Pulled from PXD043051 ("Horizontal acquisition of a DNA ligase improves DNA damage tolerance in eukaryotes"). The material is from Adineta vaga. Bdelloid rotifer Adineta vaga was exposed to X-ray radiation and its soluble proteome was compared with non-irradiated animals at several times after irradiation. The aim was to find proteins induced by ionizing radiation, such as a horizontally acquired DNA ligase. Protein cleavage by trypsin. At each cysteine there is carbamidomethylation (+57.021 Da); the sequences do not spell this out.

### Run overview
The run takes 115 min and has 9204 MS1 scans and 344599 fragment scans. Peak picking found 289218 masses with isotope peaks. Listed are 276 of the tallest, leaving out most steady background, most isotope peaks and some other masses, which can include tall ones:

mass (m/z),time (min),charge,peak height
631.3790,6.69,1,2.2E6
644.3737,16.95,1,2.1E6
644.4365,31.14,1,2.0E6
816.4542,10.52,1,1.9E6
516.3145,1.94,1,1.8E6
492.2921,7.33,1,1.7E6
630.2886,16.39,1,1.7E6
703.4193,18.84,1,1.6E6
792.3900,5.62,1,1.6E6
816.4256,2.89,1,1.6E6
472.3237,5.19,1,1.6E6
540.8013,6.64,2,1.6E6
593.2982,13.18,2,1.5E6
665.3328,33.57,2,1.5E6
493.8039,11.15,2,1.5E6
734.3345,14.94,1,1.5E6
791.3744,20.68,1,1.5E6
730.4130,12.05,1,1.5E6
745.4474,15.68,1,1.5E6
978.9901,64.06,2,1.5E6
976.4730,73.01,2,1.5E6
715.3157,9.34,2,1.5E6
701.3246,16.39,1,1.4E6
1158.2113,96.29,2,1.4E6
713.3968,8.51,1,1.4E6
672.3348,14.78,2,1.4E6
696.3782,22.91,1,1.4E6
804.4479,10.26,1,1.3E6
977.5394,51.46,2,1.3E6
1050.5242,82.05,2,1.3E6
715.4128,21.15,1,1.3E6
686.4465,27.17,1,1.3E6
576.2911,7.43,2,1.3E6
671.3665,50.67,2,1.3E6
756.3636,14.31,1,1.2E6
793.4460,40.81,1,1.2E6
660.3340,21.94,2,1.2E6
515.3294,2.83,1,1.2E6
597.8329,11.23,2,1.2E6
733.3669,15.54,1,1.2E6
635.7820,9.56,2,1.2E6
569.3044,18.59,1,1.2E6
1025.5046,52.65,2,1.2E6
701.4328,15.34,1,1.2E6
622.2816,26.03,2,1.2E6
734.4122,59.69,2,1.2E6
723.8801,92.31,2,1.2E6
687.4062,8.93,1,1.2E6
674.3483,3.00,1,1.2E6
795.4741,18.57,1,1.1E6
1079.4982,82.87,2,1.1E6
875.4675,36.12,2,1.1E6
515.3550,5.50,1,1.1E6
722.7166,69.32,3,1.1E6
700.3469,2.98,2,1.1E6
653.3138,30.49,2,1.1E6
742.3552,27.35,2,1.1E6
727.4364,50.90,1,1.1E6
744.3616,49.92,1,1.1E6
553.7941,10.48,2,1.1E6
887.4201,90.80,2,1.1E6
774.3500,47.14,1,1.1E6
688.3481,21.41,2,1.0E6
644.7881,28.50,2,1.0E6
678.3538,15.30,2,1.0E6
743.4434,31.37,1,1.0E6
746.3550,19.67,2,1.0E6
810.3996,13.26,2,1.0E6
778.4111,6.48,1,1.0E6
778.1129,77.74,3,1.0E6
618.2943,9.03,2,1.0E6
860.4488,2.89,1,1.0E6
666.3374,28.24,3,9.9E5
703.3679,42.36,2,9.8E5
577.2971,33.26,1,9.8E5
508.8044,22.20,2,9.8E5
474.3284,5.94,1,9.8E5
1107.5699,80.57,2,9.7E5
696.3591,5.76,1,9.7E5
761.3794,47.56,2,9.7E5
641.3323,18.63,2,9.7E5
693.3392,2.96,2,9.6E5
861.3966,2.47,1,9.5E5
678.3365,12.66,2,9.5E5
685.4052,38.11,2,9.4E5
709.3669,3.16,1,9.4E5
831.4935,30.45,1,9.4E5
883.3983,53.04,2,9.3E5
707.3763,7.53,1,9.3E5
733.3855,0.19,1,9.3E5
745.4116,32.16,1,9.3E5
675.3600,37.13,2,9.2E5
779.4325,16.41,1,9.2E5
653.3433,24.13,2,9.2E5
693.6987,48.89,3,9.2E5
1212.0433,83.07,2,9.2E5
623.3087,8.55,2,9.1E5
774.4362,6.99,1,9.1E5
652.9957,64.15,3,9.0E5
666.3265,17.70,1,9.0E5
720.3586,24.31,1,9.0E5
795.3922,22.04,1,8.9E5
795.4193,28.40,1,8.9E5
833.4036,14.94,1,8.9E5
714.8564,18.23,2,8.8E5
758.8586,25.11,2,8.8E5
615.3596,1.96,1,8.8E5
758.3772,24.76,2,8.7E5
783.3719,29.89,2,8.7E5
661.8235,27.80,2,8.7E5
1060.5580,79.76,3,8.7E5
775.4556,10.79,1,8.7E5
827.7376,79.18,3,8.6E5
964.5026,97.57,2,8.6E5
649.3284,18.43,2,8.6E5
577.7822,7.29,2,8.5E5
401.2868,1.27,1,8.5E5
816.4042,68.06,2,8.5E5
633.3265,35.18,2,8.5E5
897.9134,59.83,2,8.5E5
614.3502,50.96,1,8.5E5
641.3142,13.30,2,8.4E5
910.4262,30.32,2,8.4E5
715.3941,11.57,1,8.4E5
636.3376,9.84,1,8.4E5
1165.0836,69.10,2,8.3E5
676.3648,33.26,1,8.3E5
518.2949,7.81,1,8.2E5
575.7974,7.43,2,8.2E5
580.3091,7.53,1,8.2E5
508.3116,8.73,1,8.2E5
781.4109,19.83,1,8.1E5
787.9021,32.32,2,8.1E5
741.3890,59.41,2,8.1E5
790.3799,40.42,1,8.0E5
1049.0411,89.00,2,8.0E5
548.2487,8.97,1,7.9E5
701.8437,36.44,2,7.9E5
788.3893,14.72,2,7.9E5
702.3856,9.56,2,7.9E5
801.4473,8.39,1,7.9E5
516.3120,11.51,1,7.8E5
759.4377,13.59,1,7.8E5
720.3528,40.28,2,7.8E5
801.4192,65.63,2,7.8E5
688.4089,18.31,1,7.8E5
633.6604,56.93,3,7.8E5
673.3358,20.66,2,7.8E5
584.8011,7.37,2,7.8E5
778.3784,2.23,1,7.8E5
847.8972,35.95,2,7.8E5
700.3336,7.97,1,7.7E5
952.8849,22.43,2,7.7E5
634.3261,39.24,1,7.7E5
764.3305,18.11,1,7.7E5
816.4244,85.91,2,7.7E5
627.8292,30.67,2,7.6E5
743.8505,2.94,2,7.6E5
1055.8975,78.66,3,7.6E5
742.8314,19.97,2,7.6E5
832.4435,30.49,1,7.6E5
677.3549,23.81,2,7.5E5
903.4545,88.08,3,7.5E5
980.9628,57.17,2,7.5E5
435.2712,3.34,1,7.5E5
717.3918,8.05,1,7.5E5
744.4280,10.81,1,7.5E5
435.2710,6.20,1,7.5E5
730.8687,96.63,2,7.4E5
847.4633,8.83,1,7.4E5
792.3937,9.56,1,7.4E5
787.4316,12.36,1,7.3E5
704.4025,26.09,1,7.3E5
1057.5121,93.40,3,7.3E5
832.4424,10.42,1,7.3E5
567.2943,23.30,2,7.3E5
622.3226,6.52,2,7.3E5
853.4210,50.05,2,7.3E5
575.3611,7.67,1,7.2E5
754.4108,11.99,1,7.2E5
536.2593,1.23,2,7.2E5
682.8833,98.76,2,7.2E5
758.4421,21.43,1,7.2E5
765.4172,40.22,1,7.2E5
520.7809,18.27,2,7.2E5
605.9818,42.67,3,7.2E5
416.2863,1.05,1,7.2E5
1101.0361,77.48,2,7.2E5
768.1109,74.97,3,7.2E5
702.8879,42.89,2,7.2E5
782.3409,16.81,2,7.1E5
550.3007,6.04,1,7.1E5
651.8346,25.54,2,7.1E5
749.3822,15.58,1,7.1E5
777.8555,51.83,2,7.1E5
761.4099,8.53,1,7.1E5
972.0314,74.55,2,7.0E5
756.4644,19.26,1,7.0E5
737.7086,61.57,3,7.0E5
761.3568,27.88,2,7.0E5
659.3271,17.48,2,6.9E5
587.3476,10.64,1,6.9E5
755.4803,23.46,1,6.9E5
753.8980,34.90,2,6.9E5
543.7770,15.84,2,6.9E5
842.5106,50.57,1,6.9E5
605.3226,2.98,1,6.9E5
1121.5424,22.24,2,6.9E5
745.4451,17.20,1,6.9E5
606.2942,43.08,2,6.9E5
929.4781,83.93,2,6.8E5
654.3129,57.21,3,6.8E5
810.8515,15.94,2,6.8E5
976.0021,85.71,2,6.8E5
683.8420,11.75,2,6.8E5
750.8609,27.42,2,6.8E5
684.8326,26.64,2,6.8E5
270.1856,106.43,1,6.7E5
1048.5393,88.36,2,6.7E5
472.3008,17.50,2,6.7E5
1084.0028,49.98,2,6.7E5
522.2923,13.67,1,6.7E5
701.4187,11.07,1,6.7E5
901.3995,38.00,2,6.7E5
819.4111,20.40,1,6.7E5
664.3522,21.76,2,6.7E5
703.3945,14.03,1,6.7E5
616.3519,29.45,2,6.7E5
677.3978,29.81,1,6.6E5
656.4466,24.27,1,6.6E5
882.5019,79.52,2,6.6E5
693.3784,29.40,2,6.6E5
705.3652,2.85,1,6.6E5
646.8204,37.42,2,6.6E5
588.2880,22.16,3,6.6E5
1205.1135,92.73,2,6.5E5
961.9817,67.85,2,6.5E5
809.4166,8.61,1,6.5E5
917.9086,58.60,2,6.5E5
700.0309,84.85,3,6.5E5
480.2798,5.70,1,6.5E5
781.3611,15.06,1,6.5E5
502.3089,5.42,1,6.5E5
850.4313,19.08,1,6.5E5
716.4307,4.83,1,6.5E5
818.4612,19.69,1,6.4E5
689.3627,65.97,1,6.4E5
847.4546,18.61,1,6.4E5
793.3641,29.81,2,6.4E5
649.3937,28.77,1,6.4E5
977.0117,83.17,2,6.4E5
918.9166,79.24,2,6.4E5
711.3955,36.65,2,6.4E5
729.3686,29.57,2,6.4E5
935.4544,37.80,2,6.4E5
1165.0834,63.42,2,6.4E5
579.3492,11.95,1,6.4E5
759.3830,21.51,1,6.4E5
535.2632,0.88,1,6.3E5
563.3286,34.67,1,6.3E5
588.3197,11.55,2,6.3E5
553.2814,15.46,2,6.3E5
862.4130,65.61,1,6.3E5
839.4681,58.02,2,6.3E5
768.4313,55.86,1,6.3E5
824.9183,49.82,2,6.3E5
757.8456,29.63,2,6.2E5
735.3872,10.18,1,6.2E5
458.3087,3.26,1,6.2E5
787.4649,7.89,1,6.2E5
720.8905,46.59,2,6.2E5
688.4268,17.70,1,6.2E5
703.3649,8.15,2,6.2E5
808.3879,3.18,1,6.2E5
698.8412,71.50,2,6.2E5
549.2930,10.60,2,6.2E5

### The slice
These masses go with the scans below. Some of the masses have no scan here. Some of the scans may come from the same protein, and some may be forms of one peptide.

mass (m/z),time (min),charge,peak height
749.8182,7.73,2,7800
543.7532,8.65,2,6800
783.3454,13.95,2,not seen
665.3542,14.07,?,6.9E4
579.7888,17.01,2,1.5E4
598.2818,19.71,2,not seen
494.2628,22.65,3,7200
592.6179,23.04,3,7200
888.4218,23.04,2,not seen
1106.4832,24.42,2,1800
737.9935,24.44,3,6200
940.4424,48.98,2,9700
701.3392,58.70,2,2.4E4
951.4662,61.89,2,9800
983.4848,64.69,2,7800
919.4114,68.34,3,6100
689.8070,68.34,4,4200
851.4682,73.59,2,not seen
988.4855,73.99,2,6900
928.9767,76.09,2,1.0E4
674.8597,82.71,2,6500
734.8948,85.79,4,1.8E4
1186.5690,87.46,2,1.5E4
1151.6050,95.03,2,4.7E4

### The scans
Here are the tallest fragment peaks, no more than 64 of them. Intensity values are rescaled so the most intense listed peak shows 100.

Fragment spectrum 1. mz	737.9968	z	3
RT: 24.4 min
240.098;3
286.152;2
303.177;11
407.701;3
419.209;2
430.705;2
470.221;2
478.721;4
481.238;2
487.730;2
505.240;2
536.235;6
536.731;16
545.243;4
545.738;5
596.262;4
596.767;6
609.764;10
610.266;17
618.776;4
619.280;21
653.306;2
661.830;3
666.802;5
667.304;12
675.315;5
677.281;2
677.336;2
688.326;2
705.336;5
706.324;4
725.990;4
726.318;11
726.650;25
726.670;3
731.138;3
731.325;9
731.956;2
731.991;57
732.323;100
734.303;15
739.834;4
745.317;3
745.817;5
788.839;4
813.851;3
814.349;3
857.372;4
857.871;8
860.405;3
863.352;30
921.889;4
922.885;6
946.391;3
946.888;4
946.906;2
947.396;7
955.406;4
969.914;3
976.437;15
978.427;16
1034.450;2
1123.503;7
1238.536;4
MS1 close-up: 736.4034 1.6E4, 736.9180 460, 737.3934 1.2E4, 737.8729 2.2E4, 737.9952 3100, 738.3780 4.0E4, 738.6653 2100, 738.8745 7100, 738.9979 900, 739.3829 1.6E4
Identified fragments: 240.098 b2-NH3 | 286.152 y2-NH3 | 303.177 y2 | 430.705 b7++ | 478.721 b8-H2O++ | 481.238 b4-H2O | 487.730 b8++ | 505.240 y4 | 536.235 b9-H2O++ | 536.731 b9-NH3++ | 545.243 b9++ | 609.764 b10-H2O++ | 610.266 b10-NH3++ | 618.776 b10++ | 619.280 y5 | 666.802 b11-NH3++ | 675.315 b11++ | 705.336 b6-H2O | 706.324 b6-NH3 | 731.325 b12-NH3++ | 731.991 precursor-H2O+++ | 732.323 precursor-NH3+++ | 734.303 y6 | 739.834 b12++ | 745.317 y12++ | 745.817 y12++ isotope | 788.839 b13-NH3++ | 813.851 y13++ | 814.349 y13++ isotope | 857.372 y14++ | 857.871 y14++ isotope | 860.405 b7 | 863.352 y7 | 921.889 y15++ | 946.391 b16-H2O++ | 946.888 b16-NH3++ | 947.396 b16-NH3++ isotope | 955.406 b16++ | 969.914 y16-NH3++ | 976.437 y8 | 978.427 y16++ | 1123.503 y9 | 1238.536 y10
Likeliest peptide: QQLESHHNDFLEDNSDQR
Match confidence: 99%
Source protein: SWI/SNF Subunit INI1 DNA binding domain-containing protein (EDS130_LOCUS8400, A0A813XUJ2, Adineta ricciae)

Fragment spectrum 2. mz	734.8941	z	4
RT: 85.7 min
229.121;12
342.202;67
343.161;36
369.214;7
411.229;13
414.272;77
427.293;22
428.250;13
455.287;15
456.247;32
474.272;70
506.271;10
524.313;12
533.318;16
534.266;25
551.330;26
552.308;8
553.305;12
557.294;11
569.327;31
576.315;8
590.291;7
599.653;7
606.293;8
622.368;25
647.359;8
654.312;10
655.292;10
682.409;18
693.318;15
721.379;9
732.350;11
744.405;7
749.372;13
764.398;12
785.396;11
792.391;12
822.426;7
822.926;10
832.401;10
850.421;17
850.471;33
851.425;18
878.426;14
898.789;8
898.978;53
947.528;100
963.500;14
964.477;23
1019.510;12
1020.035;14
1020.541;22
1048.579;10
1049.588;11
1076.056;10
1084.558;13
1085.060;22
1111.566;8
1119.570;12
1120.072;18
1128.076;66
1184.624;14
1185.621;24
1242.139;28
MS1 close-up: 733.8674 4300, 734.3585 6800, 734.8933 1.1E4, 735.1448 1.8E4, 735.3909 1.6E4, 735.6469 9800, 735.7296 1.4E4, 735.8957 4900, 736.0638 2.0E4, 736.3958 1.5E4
Identified fragments: none
Likeliest peptide: unidentified

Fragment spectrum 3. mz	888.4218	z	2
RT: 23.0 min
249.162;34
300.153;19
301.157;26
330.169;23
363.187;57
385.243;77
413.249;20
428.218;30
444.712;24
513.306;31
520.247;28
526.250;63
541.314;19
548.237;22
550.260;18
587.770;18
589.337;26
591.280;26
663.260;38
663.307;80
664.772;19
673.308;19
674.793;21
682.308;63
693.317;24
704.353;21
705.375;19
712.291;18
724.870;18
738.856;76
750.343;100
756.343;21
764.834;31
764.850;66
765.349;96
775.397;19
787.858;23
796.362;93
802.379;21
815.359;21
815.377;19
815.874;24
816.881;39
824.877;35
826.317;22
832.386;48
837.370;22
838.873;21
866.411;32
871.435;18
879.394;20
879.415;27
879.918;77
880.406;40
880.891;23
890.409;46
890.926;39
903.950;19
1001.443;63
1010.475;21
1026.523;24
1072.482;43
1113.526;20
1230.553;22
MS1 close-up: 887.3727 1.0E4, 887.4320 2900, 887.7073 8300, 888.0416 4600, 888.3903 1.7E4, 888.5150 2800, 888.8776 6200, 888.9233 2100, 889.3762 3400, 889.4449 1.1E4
Identified fragments: 300.153 b3 | 363.187 y3 | 526.250 y4 | 663.307 y5 | 673.308 y11-H2O++ | 682.308 y11++ | 704.353 b6 | 738.856 y12++ | 750.343 y6 | 756.343 b13-NH3++ | 764.850 b13++ | 765.349 b13++ isotope | 775.397 b7 | 787.858 y13-NH3++ | 796.362 y13++ | 815.377 b14++ | 815.874 b14++ isotope | 871.435 b8-H2O | 879.415 precursor-H2O++ | 879.918 precursor-NH3++ | 1001.443 y8 | 1072.482 y9 | 1113.526 b10
Likeliest peptide: LADLQYANHSHYDTK
Match confidence: 99%
Source protein: Glycosyl hydrolase family 13 catalytic domain-containing protein (XAT740_LOCUS49048, A0A816BPQ3, Adineta ricciae)

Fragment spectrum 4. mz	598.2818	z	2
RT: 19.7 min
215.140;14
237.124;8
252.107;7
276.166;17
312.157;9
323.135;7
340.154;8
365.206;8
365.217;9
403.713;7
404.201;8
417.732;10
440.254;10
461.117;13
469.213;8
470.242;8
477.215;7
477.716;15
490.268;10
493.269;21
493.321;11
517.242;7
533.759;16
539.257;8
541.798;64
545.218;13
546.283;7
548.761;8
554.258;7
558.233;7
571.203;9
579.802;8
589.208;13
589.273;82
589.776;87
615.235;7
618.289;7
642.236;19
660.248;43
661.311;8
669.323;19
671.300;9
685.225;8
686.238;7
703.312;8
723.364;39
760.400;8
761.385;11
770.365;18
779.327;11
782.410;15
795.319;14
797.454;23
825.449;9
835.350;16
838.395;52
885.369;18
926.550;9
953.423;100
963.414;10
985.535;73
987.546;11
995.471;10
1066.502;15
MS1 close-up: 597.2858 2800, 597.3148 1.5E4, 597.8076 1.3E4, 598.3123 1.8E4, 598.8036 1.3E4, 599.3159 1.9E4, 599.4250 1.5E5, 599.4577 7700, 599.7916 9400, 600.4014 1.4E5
Identified fragments: 215.140 a2 | 340.154 b3-H2O | 365.217 y3 | 461.117 int DDDD | 477.215 y8++ | 493.321 y4 | 533.759 y9++ | 589.273 precursor-H2O++ | 589.776 precursor-NH3++ | 685.225 b6-H2O | 723.364 y6 | 838.395 y7 | 953.423 y8 | 1066.502 y9
Likeliest peptide: ELDDDDKAFK
Match confidence: 85%
Source protein: Uncharacterized protein (EDS130_LOCUS4063, A0A813RSL2, Adineta ricciae)

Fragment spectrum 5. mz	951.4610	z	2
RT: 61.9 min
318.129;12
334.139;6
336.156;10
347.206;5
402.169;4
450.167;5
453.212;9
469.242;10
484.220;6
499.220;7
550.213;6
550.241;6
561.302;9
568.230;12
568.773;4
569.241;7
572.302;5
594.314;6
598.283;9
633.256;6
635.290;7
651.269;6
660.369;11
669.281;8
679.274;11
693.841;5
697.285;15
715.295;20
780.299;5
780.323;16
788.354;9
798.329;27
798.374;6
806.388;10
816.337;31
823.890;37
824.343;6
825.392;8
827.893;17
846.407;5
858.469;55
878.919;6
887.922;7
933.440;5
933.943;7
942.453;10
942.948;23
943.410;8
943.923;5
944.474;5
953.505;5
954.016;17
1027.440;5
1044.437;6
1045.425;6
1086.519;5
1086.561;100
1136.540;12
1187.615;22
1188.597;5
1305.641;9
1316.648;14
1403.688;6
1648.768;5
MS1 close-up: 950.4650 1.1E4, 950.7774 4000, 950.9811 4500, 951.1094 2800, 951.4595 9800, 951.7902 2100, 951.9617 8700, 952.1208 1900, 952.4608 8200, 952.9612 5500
Identified fragments: 318.129 int SET | 336.156 b3 | 347.206 y3 | 499.220 b4 | 561.302 y5 | 594.314 y11++ | 660.369 y6 | 693.841 y13-NH3++ | 697.285 b6-H2O | 715.295 b6 | 798.329 b7-H2O | 816.337 b7 | 858.469 y8 | 942.453 precursor-H2O++ | 942.948 precursor-NH3++ | 1044.437 b9 | 1086.561 y10 | 1187.615 y11 | 1316.648 y12 | 1403.688 y13
Likeliest peptide: TFSYSETPMPTVDVATR
Match confidence: 90%
Source protein: SWI/SNF Subunit INI1 DNA binding domain-containing protein (EDS130_LOCUS8400, A0A813XUJ2, Adineta ricciae)

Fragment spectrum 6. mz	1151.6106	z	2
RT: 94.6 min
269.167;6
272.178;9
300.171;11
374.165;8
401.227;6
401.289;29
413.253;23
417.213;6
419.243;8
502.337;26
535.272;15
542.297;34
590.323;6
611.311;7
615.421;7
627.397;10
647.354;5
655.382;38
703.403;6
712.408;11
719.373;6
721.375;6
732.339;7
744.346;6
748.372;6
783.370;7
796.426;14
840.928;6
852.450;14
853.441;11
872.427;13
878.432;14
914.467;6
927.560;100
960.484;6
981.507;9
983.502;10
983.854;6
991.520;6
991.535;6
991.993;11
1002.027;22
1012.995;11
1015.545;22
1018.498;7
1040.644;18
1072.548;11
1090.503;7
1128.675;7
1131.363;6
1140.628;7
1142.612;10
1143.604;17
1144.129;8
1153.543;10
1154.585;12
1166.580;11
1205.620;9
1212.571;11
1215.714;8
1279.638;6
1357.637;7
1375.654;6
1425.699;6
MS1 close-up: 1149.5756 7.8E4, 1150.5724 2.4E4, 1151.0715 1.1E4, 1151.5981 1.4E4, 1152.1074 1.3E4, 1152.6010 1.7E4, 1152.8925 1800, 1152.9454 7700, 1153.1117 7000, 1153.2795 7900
Identified fragments: 272.178 a2 | 300.171 b2 | 401.289 y3 | 413.253 b3 | 502.337 y4 | 542.297 b4 | 615.421 y5 | 655.382 b5 | 712.408 b6 | 872.427 b7 | 927.560 y8 | 1002.027 y18++ | 1040.644 y9 | 1142.612 precursor-H2O++ | 1357.637 b12-H2O | 1375.654 b12
Likeliest peptide: WLIELGCSESSLPTNLTLLR
Match confidence: 99%
Source protein: SWI/SNF Subunit INI1 DNA binding domain-containing protein (EDS130_LOCUS8400, A0A813XUJ2, Adineta ricciae)

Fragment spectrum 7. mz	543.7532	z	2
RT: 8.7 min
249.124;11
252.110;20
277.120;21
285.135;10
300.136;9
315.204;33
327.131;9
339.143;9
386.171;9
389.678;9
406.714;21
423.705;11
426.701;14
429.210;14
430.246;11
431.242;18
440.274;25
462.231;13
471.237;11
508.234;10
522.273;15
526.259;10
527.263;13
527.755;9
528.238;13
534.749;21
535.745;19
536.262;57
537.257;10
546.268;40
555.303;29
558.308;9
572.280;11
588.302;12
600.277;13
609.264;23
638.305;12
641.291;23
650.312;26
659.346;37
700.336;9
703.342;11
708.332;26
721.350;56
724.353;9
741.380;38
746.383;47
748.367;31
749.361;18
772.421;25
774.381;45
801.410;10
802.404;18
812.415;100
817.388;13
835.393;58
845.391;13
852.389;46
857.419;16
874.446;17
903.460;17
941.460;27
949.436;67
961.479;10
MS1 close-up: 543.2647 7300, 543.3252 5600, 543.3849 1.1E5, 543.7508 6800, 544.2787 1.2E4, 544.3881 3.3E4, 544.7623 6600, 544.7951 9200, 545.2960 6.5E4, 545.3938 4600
Identified fragments: 252.110 b2 | 339.143 b3 | 522.273 y4 | 534.749 precursor-H2O++ | 748.367 y6 | 817.388 y7-H2O | 835.393 y7 | 949.436 y8
Likeliest peptide: HNSPEEFAR
Match confidence: 98%
Source protein: SWI/SNF Subunit INI1 DNA binding domain-containing protein (EDS130_LOCUS8400, A0A813XUJ2, Adineta ricciae)

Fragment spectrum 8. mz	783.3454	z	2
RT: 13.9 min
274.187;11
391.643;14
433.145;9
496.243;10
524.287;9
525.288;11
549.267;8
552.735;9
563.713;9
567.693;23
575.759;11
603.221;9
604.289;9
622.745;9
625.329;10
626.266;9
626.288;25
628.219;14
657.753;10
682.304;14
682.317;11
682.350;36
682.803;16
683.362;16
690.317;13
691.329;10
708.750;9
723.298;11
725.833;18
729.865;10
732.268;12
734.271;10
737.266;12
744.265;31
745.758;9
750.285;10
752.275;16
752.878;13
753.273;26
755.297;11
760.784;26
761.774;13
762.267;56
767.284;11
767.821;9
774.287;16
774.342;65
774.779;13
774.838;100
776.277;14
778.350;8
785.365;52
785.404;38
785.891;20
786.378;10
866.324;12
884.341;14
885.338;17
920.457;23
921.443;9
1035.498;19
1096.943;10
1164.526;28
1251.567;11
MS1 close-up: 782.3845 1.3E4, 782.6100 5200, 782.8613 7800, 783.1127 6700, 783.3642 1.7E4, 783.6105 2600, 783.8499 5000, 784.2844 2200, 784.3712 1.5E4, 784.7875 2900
Identified fragments: 274.187 y2 | 524.287 y4 | 625.329 y5 | 626.288 y11++ | 628.219 b6-H2O | 682.350 y6 | 690.317 y12++ | 725.833 y13++ | 774.342 precursor-H2O++ | 774.838 precursor-NH3++ | 866.324 b8-H2O | 884.341 b8 | 920.457 y8 | 1035.498 y9 | 1164.526 y10 | 1251.567 y11
Likeliest peptide: DAQSEDHTGTYSVR
Match confidence: 75%

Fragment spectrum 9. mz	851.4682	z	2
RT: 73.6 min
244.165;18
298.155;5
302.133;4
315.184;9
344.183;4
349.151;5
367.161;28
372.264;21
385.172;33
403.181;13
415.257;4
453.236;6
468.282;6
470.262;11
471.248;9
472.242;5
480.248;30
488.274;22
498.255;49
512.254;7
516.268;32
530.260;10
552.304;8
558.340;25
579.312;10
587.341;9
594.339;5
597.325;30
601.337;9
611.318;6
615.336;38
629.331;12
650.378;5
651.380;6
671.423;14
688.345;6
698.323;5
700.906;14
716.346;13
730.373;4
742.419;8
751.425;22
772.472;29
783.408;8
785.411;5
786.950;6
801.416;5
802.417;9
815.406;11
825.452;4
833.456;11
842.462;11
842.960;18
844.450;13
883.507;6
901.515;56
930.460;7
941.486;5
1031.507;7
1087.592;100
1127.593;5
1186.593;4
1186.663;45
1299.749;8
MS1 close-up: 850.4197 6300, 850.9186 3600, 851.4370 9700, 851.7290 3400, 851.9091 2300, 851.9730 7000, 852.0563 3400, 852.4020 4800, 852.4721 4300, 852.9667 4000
Identified fragments: 244.165 y2 | 344.183 int TLE | 558.340 y4 | 671.423 y5 | 772.472 y6 | 783.408 b7-H2O | 786.950 y13-H2O++ | 801.416 b7 | 842.462 precursor-H2O++ | 842.960 precursor-NH3++ | 883.507 y7-H2O | 901.515 y7 | 930.460 b8 | 1031.507 b9
Likeliest peptide: (pyro)-QSQFLTLETIKWPK
Match confidence: 70%
Source protein: JmjC domain-containing protein (EDS130_LOCUS6040, A0A813UAI2, Adineta ricciae), if the peptide is right

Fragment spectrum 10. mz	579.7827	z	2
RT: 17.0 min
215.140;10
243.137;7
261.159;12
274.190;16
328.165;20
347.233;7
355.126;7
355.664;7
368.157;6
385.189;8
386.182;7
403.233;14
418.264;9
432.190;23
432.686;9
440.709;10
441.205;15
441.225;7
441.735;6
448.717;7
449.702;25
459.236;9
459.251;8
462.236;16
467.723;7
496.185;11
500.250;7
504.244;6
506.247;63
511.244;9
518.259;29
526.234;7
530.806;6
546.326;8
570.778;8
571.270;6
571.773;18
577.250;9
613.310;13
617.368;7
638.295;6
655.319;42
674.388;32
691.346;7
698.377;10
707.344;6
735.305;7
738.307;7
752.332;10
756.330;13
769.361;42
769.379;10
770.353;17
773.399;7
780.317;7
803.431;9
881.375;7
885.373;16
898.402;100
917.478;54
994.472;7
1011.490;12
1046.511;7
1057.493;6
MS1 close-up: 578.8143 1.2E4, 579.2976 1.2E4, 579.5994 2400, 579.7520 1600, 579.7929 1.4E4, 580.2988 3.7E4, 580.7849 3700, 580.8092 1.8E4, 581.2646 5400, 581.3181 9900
Identified fragments: 215.140 int LE-CO | 243.137 int LE | 261.159 b2 | 274.190 y2 | 328.165 y5++ | 385.189 y6++ | 403.233 y3 | 449.702 y7++ | 500.250 y4-H2O | 504.244 b4 | 506.247 y8++ | 518.259 y4 | 570.778 precursor-H2O++ | 571.270 precursor-NH3++ | 638.295 y5-NH3 | 655.319 y5 | 738.307 b6-H2O | 752.332 y6-NH3 | 756.330 b6 | 769.361 y6 | 881.375 y7-NH3 | 885.373 b7 | 898.402 y7 | 994.472 y8-NH3 | 1011.490 y8
Likeliest peptide: FLENHDEVR
Match confidence: 99%
Source protein: Glycosyl hydrolase family 13 catalytic domain-containing protein (XAT740_LOCUS49048, A0A816BPQ3, Adineta ricciae)

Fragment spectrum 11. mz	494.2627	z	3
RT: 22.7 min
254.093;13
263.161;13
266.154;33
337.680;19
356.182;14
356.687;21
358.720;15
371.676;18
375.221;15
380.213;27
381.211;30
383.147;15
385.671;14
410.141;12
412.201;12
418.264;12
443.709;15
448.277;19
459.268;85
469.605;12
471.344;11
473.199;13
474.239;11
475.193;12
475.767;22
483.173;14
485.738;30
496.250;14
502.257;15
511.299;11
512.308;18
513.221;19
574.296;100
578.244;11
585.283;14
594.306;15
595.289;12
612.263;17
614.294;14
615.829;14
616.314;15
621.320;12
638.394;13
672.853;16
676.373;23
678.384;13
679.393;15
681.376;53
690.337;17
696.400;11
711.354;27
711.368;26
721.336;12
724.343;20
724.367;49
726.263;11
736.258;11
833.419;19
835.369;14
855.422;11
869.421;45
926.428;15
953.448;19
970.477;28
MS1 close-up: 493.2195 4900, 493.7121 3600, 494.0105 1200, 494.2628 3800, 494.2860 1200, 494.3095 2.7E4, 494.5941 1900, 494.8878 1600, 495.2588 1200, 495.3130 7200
Identified fragments: none
Likeliest peptide: none found

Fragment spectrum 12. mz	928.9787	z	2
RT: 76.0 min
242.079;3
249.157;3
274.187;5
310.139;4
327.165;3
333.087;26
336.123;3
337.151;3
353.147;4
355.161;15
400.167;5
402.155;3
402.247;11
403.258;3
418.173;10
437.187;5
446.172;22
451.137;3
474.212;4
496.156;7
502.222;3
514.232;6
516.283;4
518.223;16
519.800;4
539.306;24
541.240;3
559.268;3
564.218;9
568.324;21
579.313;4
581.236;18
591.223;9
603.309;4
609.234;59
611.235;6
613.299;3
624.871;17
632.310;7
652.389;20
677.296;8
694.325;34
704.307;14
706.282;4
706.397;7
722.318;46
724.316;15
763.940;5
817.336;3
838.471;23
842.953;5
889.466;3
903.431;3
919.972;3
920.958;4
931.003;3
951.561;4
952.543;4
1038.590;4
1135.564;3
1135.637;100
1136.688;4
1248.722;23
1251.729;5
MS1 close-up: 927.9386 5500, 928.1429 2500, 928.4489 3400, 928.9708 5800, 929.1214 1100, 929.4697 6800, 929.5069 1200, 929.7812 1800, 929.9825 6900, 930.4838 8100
Identified fragments: none
Likeliest peptide: unassigned

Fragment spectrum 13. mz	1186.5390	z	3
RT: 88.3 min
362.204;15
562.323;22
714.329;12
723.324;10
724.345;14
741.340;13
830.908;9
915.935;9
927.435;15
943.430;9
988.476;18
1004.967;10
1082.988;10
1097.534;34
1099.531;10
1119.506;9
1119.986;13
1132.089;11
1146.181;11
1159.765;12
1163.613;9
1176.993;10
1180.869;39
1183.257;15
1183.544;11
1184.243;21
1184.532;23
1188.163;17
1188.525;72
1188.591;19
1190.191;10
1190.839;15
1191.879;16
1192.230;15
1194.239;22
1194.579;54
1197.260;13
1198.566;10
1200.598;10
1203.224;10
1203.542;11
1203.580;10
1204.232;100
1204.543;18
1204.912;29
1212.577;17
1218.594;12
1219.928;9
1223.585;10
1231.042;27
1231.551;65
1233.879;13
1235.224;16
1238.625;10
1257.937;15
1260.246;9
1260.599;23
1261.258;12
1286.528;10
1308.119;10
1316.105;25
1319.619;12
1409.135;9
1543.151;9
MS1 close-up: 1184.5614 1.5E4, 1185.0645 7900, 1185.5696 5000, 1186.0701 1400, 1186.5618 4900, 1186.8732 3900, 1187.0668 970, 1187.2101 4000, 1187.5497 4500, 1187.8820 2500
Identified fragments: 362.204 y3 | 562.323 y5 | 723.324 b6-H2O | 741.340 b6 | 927.435 b7 | 1004.967 b16++ | 1097.534 b9 | 1119.506 b18++ | 1180.869 precursor-NH3+++ | 1183.544 b20++ | 1194.579 b10 | 1231.042 y22++ | 1231.551 y22++ isotope | 1316.105 y24++ | 1409.135 y25++
Likeliest peptide: TTIFDYWGIPEHQAWYNN(deam)GACDGGQLTVSQK
Match confidence: 75%
Alternative assignments: TTIFDYWGIPEHQAWYN(deam)NGACDGGQLTVSQK - 10%
Too few site-determining ions to place the modification firmly.
Source protein: Glycosyl hydrolase family 13 catalytic domain-containing protein (XAT740_LOCUS49048, A0A816BPQ3, Adineta ricciae)

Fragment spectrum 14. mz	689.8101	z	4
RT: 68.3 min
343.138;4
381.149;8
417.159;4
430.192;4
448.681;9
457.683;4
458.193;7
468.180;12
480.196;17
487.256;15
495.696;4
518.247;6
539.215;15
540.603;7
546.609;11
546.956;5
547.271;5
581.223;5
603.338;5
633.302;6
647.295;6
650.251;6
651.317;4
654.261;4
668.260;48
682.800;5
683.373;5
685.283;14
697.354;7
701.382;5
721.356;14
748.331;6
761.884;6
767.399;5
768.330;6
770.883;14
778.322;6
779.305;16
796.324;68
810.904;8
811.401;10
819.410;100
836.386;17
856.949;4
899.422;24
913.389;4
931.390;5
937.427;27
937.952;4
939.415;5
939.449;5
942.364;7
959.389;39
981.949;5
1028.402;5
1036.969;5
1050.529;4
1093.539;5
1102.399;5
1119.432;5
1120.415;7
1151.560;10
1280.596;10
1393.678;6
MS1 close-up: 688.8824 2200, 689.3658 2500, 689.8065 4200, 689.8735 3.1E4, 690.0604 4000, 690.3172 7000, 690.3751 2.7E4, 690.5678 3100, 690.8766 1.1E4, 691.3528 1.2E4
Identified fragments: 417.159 int TDAE | 468.180 b4 | 480.196 b8++ | 487.256 int PFLE | 518.247 int CPFL | 539.215 b5 | 546.609 y14+++ | 633.302 y5-NH3 | 650.251 b6-H2O | 668.260 b6 | 697.354 y12++ | 721.356 y6 | 761.884 y13-H2O++ | 768.330 a7 | 770.883 y13++ | 778.322 b7-H2O | 779.305 b7-NH3 | 796.324 b7 | 810.904 y14-NH3++ | 811.401 y14-NH3++ isotope | 819.410 y14++ | 836.386 y7 | 899.422 y15++ | 931.390 a8 | 937.427 y8 | 942.364 b8-NH3 | 959.389 b8 | 1050.529 y9 | 1102.399 b9-NH3 | 1119.432 b9 | 1151.560 y10 | 1280.596 y11 | 1393.678 y12
Likeliest peptide: TNHDAEQYCPFLETLTDAEMDKK
Match confidence: 99%
Source protein: SWI/SNF Subunit INI1 DNA binding domain-containing protein (EDS130_LOCUS8400, A0A813XUJ2, Adineta ricciae)

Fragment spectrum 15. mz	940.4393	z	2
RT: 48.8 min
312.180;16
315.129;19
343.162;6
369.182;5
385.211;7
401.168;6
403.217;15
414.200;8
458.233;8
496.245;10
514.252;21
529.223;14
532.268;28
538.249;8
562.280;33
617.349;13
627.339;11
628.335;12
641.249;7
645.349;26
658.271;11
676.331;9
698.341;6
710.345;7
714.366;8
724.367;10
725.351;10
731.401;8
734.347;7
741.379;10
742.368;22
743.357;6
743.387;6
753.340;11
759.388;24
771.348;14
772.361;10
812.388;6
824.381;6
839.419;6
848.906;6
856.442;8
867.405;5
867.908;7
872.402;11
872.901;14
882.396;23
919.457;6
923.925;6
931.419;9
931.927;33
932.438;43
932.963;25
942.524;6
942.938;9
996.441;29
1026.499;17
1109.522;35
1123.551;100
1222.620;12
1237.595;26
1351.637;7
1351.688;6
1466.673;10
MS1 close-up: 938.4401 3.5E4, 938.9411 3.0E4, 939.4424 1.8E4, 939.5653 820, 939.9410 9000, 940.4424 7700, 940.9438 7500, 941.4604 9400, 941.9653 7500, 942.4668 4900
Identified fragments: 315.129 b3 | 343.162 int NEV | 414.200 b4 | 529.223 b5 | 641.249 b6-NH3 | 658.271 b6 | 676.331 y11++ | 710.345 y5 | 743.357 a7 | 753.340 b7-H2O | 771.348 b7 | 867.405 b8-NH3 | 882.396 y7 | 931.419 precursor-H2O++ | 931.927 precursor-NH3++ | 996.441 y8 | 1109.522 y9 | 1222.620 y10 | 1351.637 y11 | 1466.673 y12
Likeliest peptide: ANEVDEILNGDDEKYR
Match confidence: 99%
Source protein: SWI/SNF Subunit INI1 DNA binding domain-containing protein (EDS130_LOCUS8400, A0A813XUJ2, Adineta ricciae)

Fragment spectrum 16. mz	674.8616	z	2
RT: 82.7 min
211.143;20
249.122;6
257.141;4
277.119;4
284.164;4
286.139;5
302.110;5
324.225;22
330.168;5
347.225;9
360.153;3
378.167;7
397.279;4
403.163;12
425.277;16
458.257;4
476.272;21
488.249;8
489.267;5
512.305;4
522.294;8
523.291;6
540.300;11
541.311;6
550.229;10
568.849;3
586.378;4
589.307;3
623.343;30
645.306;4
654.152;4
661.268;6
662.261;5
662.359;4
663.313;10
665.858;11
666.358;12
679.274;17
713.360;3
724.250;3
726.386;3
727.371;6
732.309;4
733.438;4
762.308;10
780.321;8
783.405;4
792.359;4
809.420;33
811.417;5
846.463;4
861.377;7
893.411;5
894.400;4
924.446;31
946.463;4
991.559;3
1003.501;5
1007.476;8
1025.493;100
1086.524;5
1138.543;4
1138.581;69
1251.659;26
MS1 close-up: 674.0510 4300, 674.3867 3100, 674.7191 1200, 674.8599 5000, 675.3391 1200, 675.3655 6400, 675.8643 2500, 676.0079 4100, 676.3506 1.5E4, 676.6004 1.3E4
Identified fragments: 211.143 b2 | 249.122 int FE-CO | 277.119 int FE | 324.225 b3 | 330.168 int ITD | 347.225 y3 | 360.153 int FET-H2O | 378.167 int FET | 397.279 a4 | 403.163 int TDW | 425.277 b4 | 458.257 y4-H2O | 476.272 y4 | 512.305 a5 | 522.294 b5-H2O | 540.300 b5 | 550.229 int TDWF | 623.343 y5 | 665.858 precursor-H2O++ | 666.358 precursor-NH3++ | 726.386 b6 | 809.420 y6 | 924.446 y7 | 1007.476 y8-H2O | 1025.493 y8 | 1138.581 y9 | 1251.659 y10
Likeliest peptide: PLITDWFETVK
Match confidence: 99%
Source protein: Glycosyl hydrolase family 13 catalytic domain-containing protein (XAT740_LOCUS49048, A0A816BPQ3, Adineta ricciae)

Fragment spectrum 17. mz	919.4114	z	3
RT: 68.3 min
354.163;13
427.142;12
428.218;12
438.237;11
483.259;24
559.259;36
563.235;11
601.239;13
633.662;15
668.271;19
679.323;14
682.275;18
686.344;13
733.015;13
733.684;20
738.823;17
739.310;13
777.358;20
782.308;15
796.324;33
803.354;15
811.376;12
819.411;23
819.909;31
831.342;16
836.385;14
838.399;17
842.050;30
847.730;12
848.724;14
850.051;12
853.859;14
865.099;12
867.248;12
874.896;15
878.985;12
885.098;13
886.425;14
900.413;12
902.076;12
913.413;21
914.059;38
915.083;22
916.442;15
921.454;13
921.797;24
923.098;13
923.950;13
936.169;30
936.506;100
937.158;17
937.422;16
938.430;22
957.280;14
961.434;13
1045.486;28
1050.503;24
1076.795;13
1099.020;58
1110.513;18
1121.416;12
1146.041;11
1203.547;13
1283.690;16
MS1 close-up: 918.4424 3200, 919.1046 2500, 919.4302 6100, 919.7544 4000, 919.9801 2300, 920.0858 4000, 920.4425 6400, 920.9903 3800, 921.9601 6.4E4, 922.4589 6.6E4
Same neutral mass as scan 14, at another charge and at about the same time. Shared peaks include scan 14's b6, b7, y7, y8 and y14++.
Identified fragments: 668.271 b6 | 682.275 b11++ | 738.823 b12++ | 796.324 b7 | 819.411 y14++ | 819.909 y14++ isotope | 836.385 y7 | 853.859 b14++ | 913.413 precursor-H2O+++ | 937.422 y8 | 1050.503 y9
Likeliest peptide: TNHDAEQYCPFLETLTDAEMDKK
Match confidence: 90%
Source protein: SWI/SNF Subunit INI1 DNA binding domain-containing protein (EDS130_LOCUS8400, A0A813XUJ2, Adineta ricciae)

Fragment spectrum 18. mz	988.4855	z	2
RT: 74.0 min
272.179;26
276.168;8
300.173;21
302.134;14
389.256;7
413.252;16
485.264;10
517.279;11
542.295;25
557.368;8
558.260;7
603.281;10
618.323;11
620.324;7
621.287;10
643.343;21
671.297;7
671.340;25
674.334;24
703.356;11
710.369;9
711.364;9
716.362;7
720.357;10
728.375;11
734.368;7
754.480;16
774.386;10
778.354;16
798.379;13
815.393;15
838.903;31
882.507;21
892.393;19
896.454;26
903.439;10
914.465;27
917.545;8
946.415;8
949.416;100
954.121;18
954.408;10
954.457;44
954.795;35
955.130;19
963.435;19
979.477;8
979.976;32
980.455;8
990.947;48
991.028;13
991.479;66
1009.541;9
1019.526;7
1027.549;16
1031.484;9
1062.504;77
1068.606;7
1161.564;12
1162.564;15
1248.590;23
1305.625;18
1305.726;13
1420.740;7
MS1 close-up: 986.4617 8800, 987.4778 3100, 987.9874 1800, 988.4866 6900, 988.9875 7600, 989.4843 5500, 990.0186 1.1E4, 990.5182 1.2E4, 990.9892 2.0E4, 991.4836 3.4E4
Identified fragments: 272.179 a2 | 276.168 y2 | 300.173 b2 | 389.256 y3 | 413.252 b3 | 485.264 int LLEE | 542.295 b4 | 618.323 y5 | 643.343 a5 | 671.340 b5 | 728.375 b6 | 778.354 y6 | 815.393 b7 | 838.903 y15++ | 892.393 y7 | 896.454 b8-H2O | 914.465 b8 | 949.416 y8 | 979.477 precursor-H2O++ | 979.976 precursor-NH3++ | 1009.541 b9-H2O | 1027.549 b9 | 1062.504 y9 | 1161.564 y10 | 1162.564 y10 isotope | 1248.590 y11 | 1305.625 y12
Likeliest peptide: WLLEEGSVLGNCNDITR
Match confidence: 99%
Source protein: Glycosyl hydrolase family 13 catalytic domain-containing protein (XAT740_LOCUS49048, A0A816BPQ3, Adineta ricciae)

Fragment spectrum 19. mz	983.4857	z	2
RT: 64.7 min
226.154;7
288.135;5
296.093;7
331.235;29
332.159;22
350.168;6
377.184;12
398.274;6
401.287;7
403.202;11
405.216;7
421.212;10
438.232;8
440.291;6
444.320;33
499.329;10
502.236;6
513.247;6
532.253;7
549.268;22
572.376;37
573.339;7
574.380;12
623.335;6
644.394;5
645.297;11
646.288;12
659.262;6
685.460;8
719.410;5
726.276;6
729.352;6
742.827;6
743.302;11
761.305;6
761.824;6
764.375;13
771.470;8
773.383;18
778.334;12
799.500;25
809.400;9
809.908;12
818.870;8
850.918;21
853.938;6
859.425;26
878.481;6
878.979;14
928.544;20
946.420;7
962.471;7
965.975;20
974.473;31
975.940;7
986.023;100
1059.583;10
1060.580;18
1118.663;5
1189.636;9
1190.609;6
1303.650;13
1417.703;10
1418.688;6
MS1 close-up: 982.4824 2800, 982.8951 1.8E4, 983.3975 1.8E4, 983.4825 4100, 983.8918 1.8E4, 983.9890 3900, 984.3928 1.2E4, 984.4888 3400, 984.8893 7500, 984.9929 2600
Identified fragments: 331.235 y3 | 332.159 b3-H2O | 350.168 b3 | 403.202 b4-H2O | 421.212 b4 | 444.320 y4 | 549.268 b5 | 572.376 y5 | 645.297 b6-H2O | 646.288 b6-NH3 | 685.460 y6 | 761.305 b7-NH3 | 764.375 y13-H2O++ | 773.383 y13++ | 778.334 b7 | 799.500 y7 | 850.918 y15-NH3++ | 859.425 y15++ | 928.544 y8 | 974.473 precursor-H2O++ | 1059.583 y9 | 1303.650 y11 | 1417.703 y12
Likeliest peptide: FTTAQNDEMENLQILAK
Match confidence: 99%
Source protein: WD repeat-containing protein 34 (EDS130_LOCUS2630, A0A813PYG5, Adineta ricciae)

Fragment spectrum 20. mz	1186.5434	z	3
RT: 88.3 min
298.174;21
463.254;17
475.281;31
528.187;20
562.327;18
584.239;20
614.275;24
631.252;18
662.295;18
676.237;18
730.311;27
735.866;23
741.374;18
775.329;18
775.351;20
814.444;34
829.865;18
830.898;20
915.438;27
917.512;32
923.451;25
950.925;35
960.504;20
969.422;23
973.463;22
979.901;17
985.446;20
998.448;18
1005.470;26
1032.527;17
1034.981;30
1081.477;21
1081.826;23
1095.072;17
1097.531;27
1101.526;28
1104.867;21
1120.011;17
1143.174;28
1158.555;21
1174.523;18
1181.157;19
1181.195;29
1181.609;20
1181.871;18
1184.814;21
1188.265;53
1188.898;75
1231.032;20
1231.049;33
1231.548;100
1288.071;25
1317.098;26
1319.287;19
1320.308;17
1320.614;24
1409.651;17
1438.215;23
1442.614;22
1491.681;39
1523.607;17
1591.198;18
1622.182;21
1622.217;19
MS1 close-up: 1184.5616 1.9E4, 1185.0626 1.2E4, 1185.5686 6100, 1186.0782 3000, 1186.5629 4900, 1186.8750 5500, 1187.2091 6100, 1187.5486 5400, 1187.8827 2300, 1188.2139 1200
Identified fragments: 298.174 b3-H2O | 463.254 b4 | 562.327 y5 | 775.351 y15++ | 917.512 y9 | 923.451 b15++ | 985.446 y18++ | 1032.527 y10 | 1081.477 y28+++ | 1097.531 b9 | 1174.523 b20-H2O++ | 1231.049 y22++ | 1320.614 y13
Likeliest peptide: TTIFDYWGIPEHQAWYNN(deam)GACDGGQLTVSQK
Match confidence: 60%
Alternative assignments: TTIFDYWGIPEHQAWYN(deam)NGACDGGQLTVSQK - 10%; TTIFDYWGIPEHQ(deam)AWYNNGACDGGQLTVSQK - 10%
Too few site-determining ions to place the modification firmly.
Source protein: Glycosyl hydrolase family 13 catalytic domain-containing protein (XAT740_LOCUS49048, A0A816BPQ3, Adineta ricciae), if the peptide is right

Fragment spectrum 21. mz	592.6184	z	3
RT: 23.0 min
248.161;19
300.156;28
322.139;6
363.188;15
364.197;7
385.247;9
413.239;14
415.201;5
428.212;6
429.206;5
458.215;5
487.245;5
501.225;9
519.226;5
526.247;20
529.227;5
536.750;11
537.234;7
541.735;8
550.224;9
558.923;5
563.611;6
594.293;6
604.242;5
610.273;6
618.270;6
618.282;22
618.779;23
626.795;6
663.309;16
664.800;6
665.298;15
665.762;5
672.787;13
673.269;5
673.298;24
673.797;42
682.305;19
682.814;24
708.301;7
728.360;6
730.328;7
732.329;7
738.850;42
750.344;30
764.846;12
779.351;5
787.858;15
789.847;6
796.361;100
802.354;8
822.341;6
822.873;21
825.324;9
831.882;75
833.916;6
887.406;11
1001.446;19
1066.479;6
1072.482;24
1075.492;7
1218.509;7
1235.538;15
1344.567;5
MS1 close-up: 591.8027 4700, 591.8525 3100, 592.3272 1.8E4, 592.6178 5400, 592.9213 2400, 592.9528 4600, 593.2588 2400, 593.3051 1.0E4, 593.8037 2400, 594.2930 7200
The same neutral mass as scan 3, at another charge and at about the same time. Recurring here: that scan's y4, y5, y6, y8, y9, y11++, y12++ and y13++.
Identified fragments: 248.161 y2 | 300.156 b3 | 363.188 y3 | 385.247 a4 | 413.239 b4 | 428.212 int ADLQ | 501.225 y8++ | 526.247 y4 | 536.750 y9++ | 618.270 y10++ | 663.309 y5 | 673.298 y11-H2O++ | 673.797 y11-NH3++ | 682.305 y11++ | 730.328 y12-NH3++ | 732.329 y6-H2O | 738.850 y12++ | 750.344 y6 | 764.846 b13++ | 787.858 y13-NH3++ | 796.361 y13++ | 822.873 y14-H2O++ | 831.882 y14++ | 887.406 y7 | 1001.446 y8 | 1072.482 y9 | 1218.509 y10-NH3 | 1235.538 y10
Likeliest peptide: LADLQYANHSHYDTK
Match confidence: 99%
Source protein: Glycosyl hydrolase family 13 catalytic domain-containing protein (XAT740_LOCUS49048, A0A816BPQ3, Adineta ricciae)

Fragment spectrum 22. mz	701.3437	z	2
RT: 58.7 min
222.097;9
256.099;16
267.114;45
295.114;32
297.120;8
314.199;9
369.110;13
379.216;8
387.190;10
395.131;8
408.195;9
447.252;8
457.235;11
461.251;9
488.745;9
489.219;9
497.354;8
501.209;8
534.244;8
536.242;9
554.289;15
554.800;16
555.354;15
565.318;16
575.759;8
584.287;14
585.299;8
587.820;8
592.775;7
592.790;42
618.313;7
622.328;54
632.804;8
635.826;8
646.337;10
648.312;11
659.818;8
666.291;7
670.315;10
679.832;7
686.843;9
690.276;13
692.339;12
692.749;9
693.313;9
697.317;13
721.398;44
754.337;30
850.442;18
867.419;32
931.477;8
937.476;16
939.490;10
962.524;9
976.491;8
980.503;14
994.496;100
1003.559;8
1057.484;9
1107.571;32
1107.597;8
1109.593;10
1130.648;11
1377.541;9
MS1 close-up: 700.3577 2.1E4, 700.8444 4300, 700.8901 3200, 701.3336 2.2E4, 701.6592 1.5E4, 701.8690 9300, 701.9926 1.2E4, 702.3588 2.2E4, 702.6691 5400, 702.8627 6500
Identified fragments: 267.114 a2 | 295.114 b2 | 387.190 int IGSE | 408.195 b3 | 488.745 y9-H2O++ | 534.244 b5-H2O | 554.289 y10++ | 565.318 y4 | 622.328 y5 | 635.826 y11++ | 692.339 precursor-H2O++ | 721.398 y6 | 850.442 y7 | 937.476 y8 | 976.491 y9-H2O | 994.496 y9 | 1107.571 y10
Likeliest peptide: MYIGSEVGNYLR
Match confidence: 99%
Source protein: SWI/SNF Subunit INI1 DNA binding domain-containing protein (EDS130_LOCUS8400, A0A813XUJ2, Adineta ricciae)

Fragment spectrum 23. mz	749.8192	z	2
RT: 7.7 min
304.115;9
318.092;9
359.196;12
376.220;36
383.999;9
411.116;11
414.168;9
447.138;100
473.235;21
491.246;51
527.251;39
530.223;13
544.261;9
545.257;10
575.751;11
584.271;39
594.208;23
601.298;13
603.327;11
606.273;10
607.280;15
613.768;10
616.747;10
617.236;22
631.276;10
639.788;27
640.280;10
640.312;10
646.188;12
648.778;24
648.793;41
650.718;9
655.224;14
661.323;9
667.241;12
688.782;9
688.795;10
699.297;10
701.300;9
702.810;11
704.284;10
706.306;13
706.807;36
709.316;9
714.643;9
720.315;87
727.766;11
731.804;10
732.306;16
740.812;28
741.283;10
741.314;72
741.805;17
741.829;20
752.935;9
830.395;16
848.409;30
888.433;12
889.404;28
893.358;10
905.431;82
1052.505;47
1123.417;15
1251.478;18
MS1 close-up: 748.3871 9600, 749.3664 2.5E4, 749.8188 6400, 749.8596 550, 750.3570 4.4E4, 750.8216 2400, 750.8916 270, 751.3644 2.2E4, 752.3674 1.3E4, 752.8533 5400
Identified fragments: 304.115 a3 | 359.196 y3-NH3 | 376.220 y3 | 447.138 b4 | 473.235 y4-H2O | 491.246 y4 | 575.751 y10-NH3++ | 584.271 y10++ | 594.208 b5 | 606.273 y5 | 617.236 b11-H2O++ | 639.788 y11-H2O++ | 640.280 y11-NH3++ | 648.793 y11++ | 706.306 y12++ | 720.315 y6 | 740.812 precursor-H2O++ | 741.314 precursor-NH3++ | 830.395 y7-H2O | 848.409 y7 | 893.358 b8 | 905.431 y8 | 1052.505 y9 | 1123.417 b10 | 1251.478 b11
Likeliest peptide: SDEDFGKNDDQTK
Match confidence: 99%
Source protein: Glycosyl hydrolase family 13 catalytic domain-containing protein (XAT740_LOCUS49048, A0A816BPQ3, Adineta ricciae)

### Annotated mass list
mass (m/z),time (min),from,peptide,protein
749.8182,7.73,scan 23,SDEDFGKNDDQTK,Glycosyl hydrolase family 13 catalytic domain-containing protein (A0A816BPQ3)
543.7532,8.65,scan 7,HNSPEEFAR,SWI/SNF Subunit INI1 DNA binding domain-containing protein (A0A813XUJ2)
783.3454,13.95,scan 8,DAQSEDHTGTYSVR (uncertain),-
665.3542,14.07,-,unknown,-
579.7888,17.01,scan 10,FLENHDEVR,Glycosyl hydrolase family 13 catalytic domain-containing protein (A0A816BPQ3)
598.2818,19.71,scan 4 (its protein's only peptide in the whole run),ELDDDDKAFK,Uncharacterized protein (A0A813RSL2) (rests on one peptide)
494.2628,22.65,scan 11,unknown,-
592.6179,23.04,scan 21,LADLQYANHSHYDTK,Glycosyl hydrolase family 13 catalytic domain-containing protein (A0A816BPQ3)
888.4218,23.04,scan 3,LADLQYANHSHYDTK,Glycosyl hydrolase family 13 catalytic domain-containing protein (A0A816BPQ3)
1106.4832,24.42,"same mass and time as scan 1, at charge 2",QQLESHHNDFLEDNSDQR,SWI/SNF Subunit INI1 DNA binding domain-containing protein (A0A813XUJ2)
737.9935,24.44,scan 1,QQLESHHNDFLEDNSDQR,SWI/SNF Subunit INI1 DNA binding domain-containing protein (A0A813XUJ2)
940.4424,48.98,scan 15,ANEVDEILNGDDEKYR,SWI/SNF Subunit INI1 DNA binding domain-containing protein (A0A813XUJ2)
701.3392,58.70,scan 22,MYIGSEVGNYLR,SWI/SNF Subunit INI1 DNA binding domain-containing protein (A0A813XUJ2)
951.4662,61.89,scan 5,TFSYSETPMPTVDVATR,SWI/SNF Subunit INI1 DNA binding domain-containing protein (A0A813XUJ2)
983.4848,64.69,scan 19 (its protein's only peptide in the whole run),FTTAQNDEMENLQILAK,WD repeat-containing protein 34 (A0A813PYG5) (rests on one peptide)
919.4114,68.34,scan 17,TNHDAEQYCPFLETLTDAEMDKK,SWI/SNF Subunit INI1 DNA binding domain-containing protein (A0A813XUJ2)
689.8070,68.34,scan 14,TNHDAEQYCPFLETLTDAEMDKK,SWI/SNF Subunit INI1 DNA binding domain-containing protein (A0A813XUJ2)
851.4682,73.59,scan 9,(pyro)-QSQFLTLETIKWPK (uncertain),"JmjC domain-containing protein (A0A813UAI2), if the peptide is right"
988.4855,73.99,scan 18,WLLEEGSVLGNCNDITR,Glycosyl hydrolase family 13 catalytic domain-containing protein (A0A816BPQ3)
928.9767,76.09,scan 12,unknown,-
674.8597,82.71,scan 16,PLITDWFETVK,Glycosyl hydrolase family 13 catalytic domain-containing protein (A0A816BPQ3)
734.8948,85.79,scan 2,unknown,-
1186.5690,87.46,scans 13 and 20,TTIFDYWGIPEHQAWYNN(deam)GACDGGQLTVSQK (site uncertain),Glycosyl hydrolase family 13 catalytic domain-containing protein (A0A816BPQ3)
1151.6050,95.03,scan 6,WLIELGCSESSLPTNLTLLR,SWI/SNF Subunit INI1 DNA binding domain-containing protein (A0A813XUJ2)

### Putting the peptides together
- Scans 1, 5, 6, 7, 14, 15, 17 and 22: 7 peptides of SWI/SNF Subunit INI1 DNA binding domain-containing protein (EDS130_LOCUS8400, A0A813XUJ2, Adineta ricciae). These scans cover residues 41-52, 77-112, 244-261, 287-295 and 325-364 of its 385 residues.
- Scans 3, 10, 13, 16, 18, 21 and 23: 6 peptides of Glycosyl hydrolase family 13 catalytic domain-containing protein (XAT740_LOCUS49048, A0A816BPQ3, Adineta ricciae). These scans cover residues 163-175, 228-238, 342-358, 373-381, 434-464 and 490-504 of its 592 residues. Scan 20 may belong here too.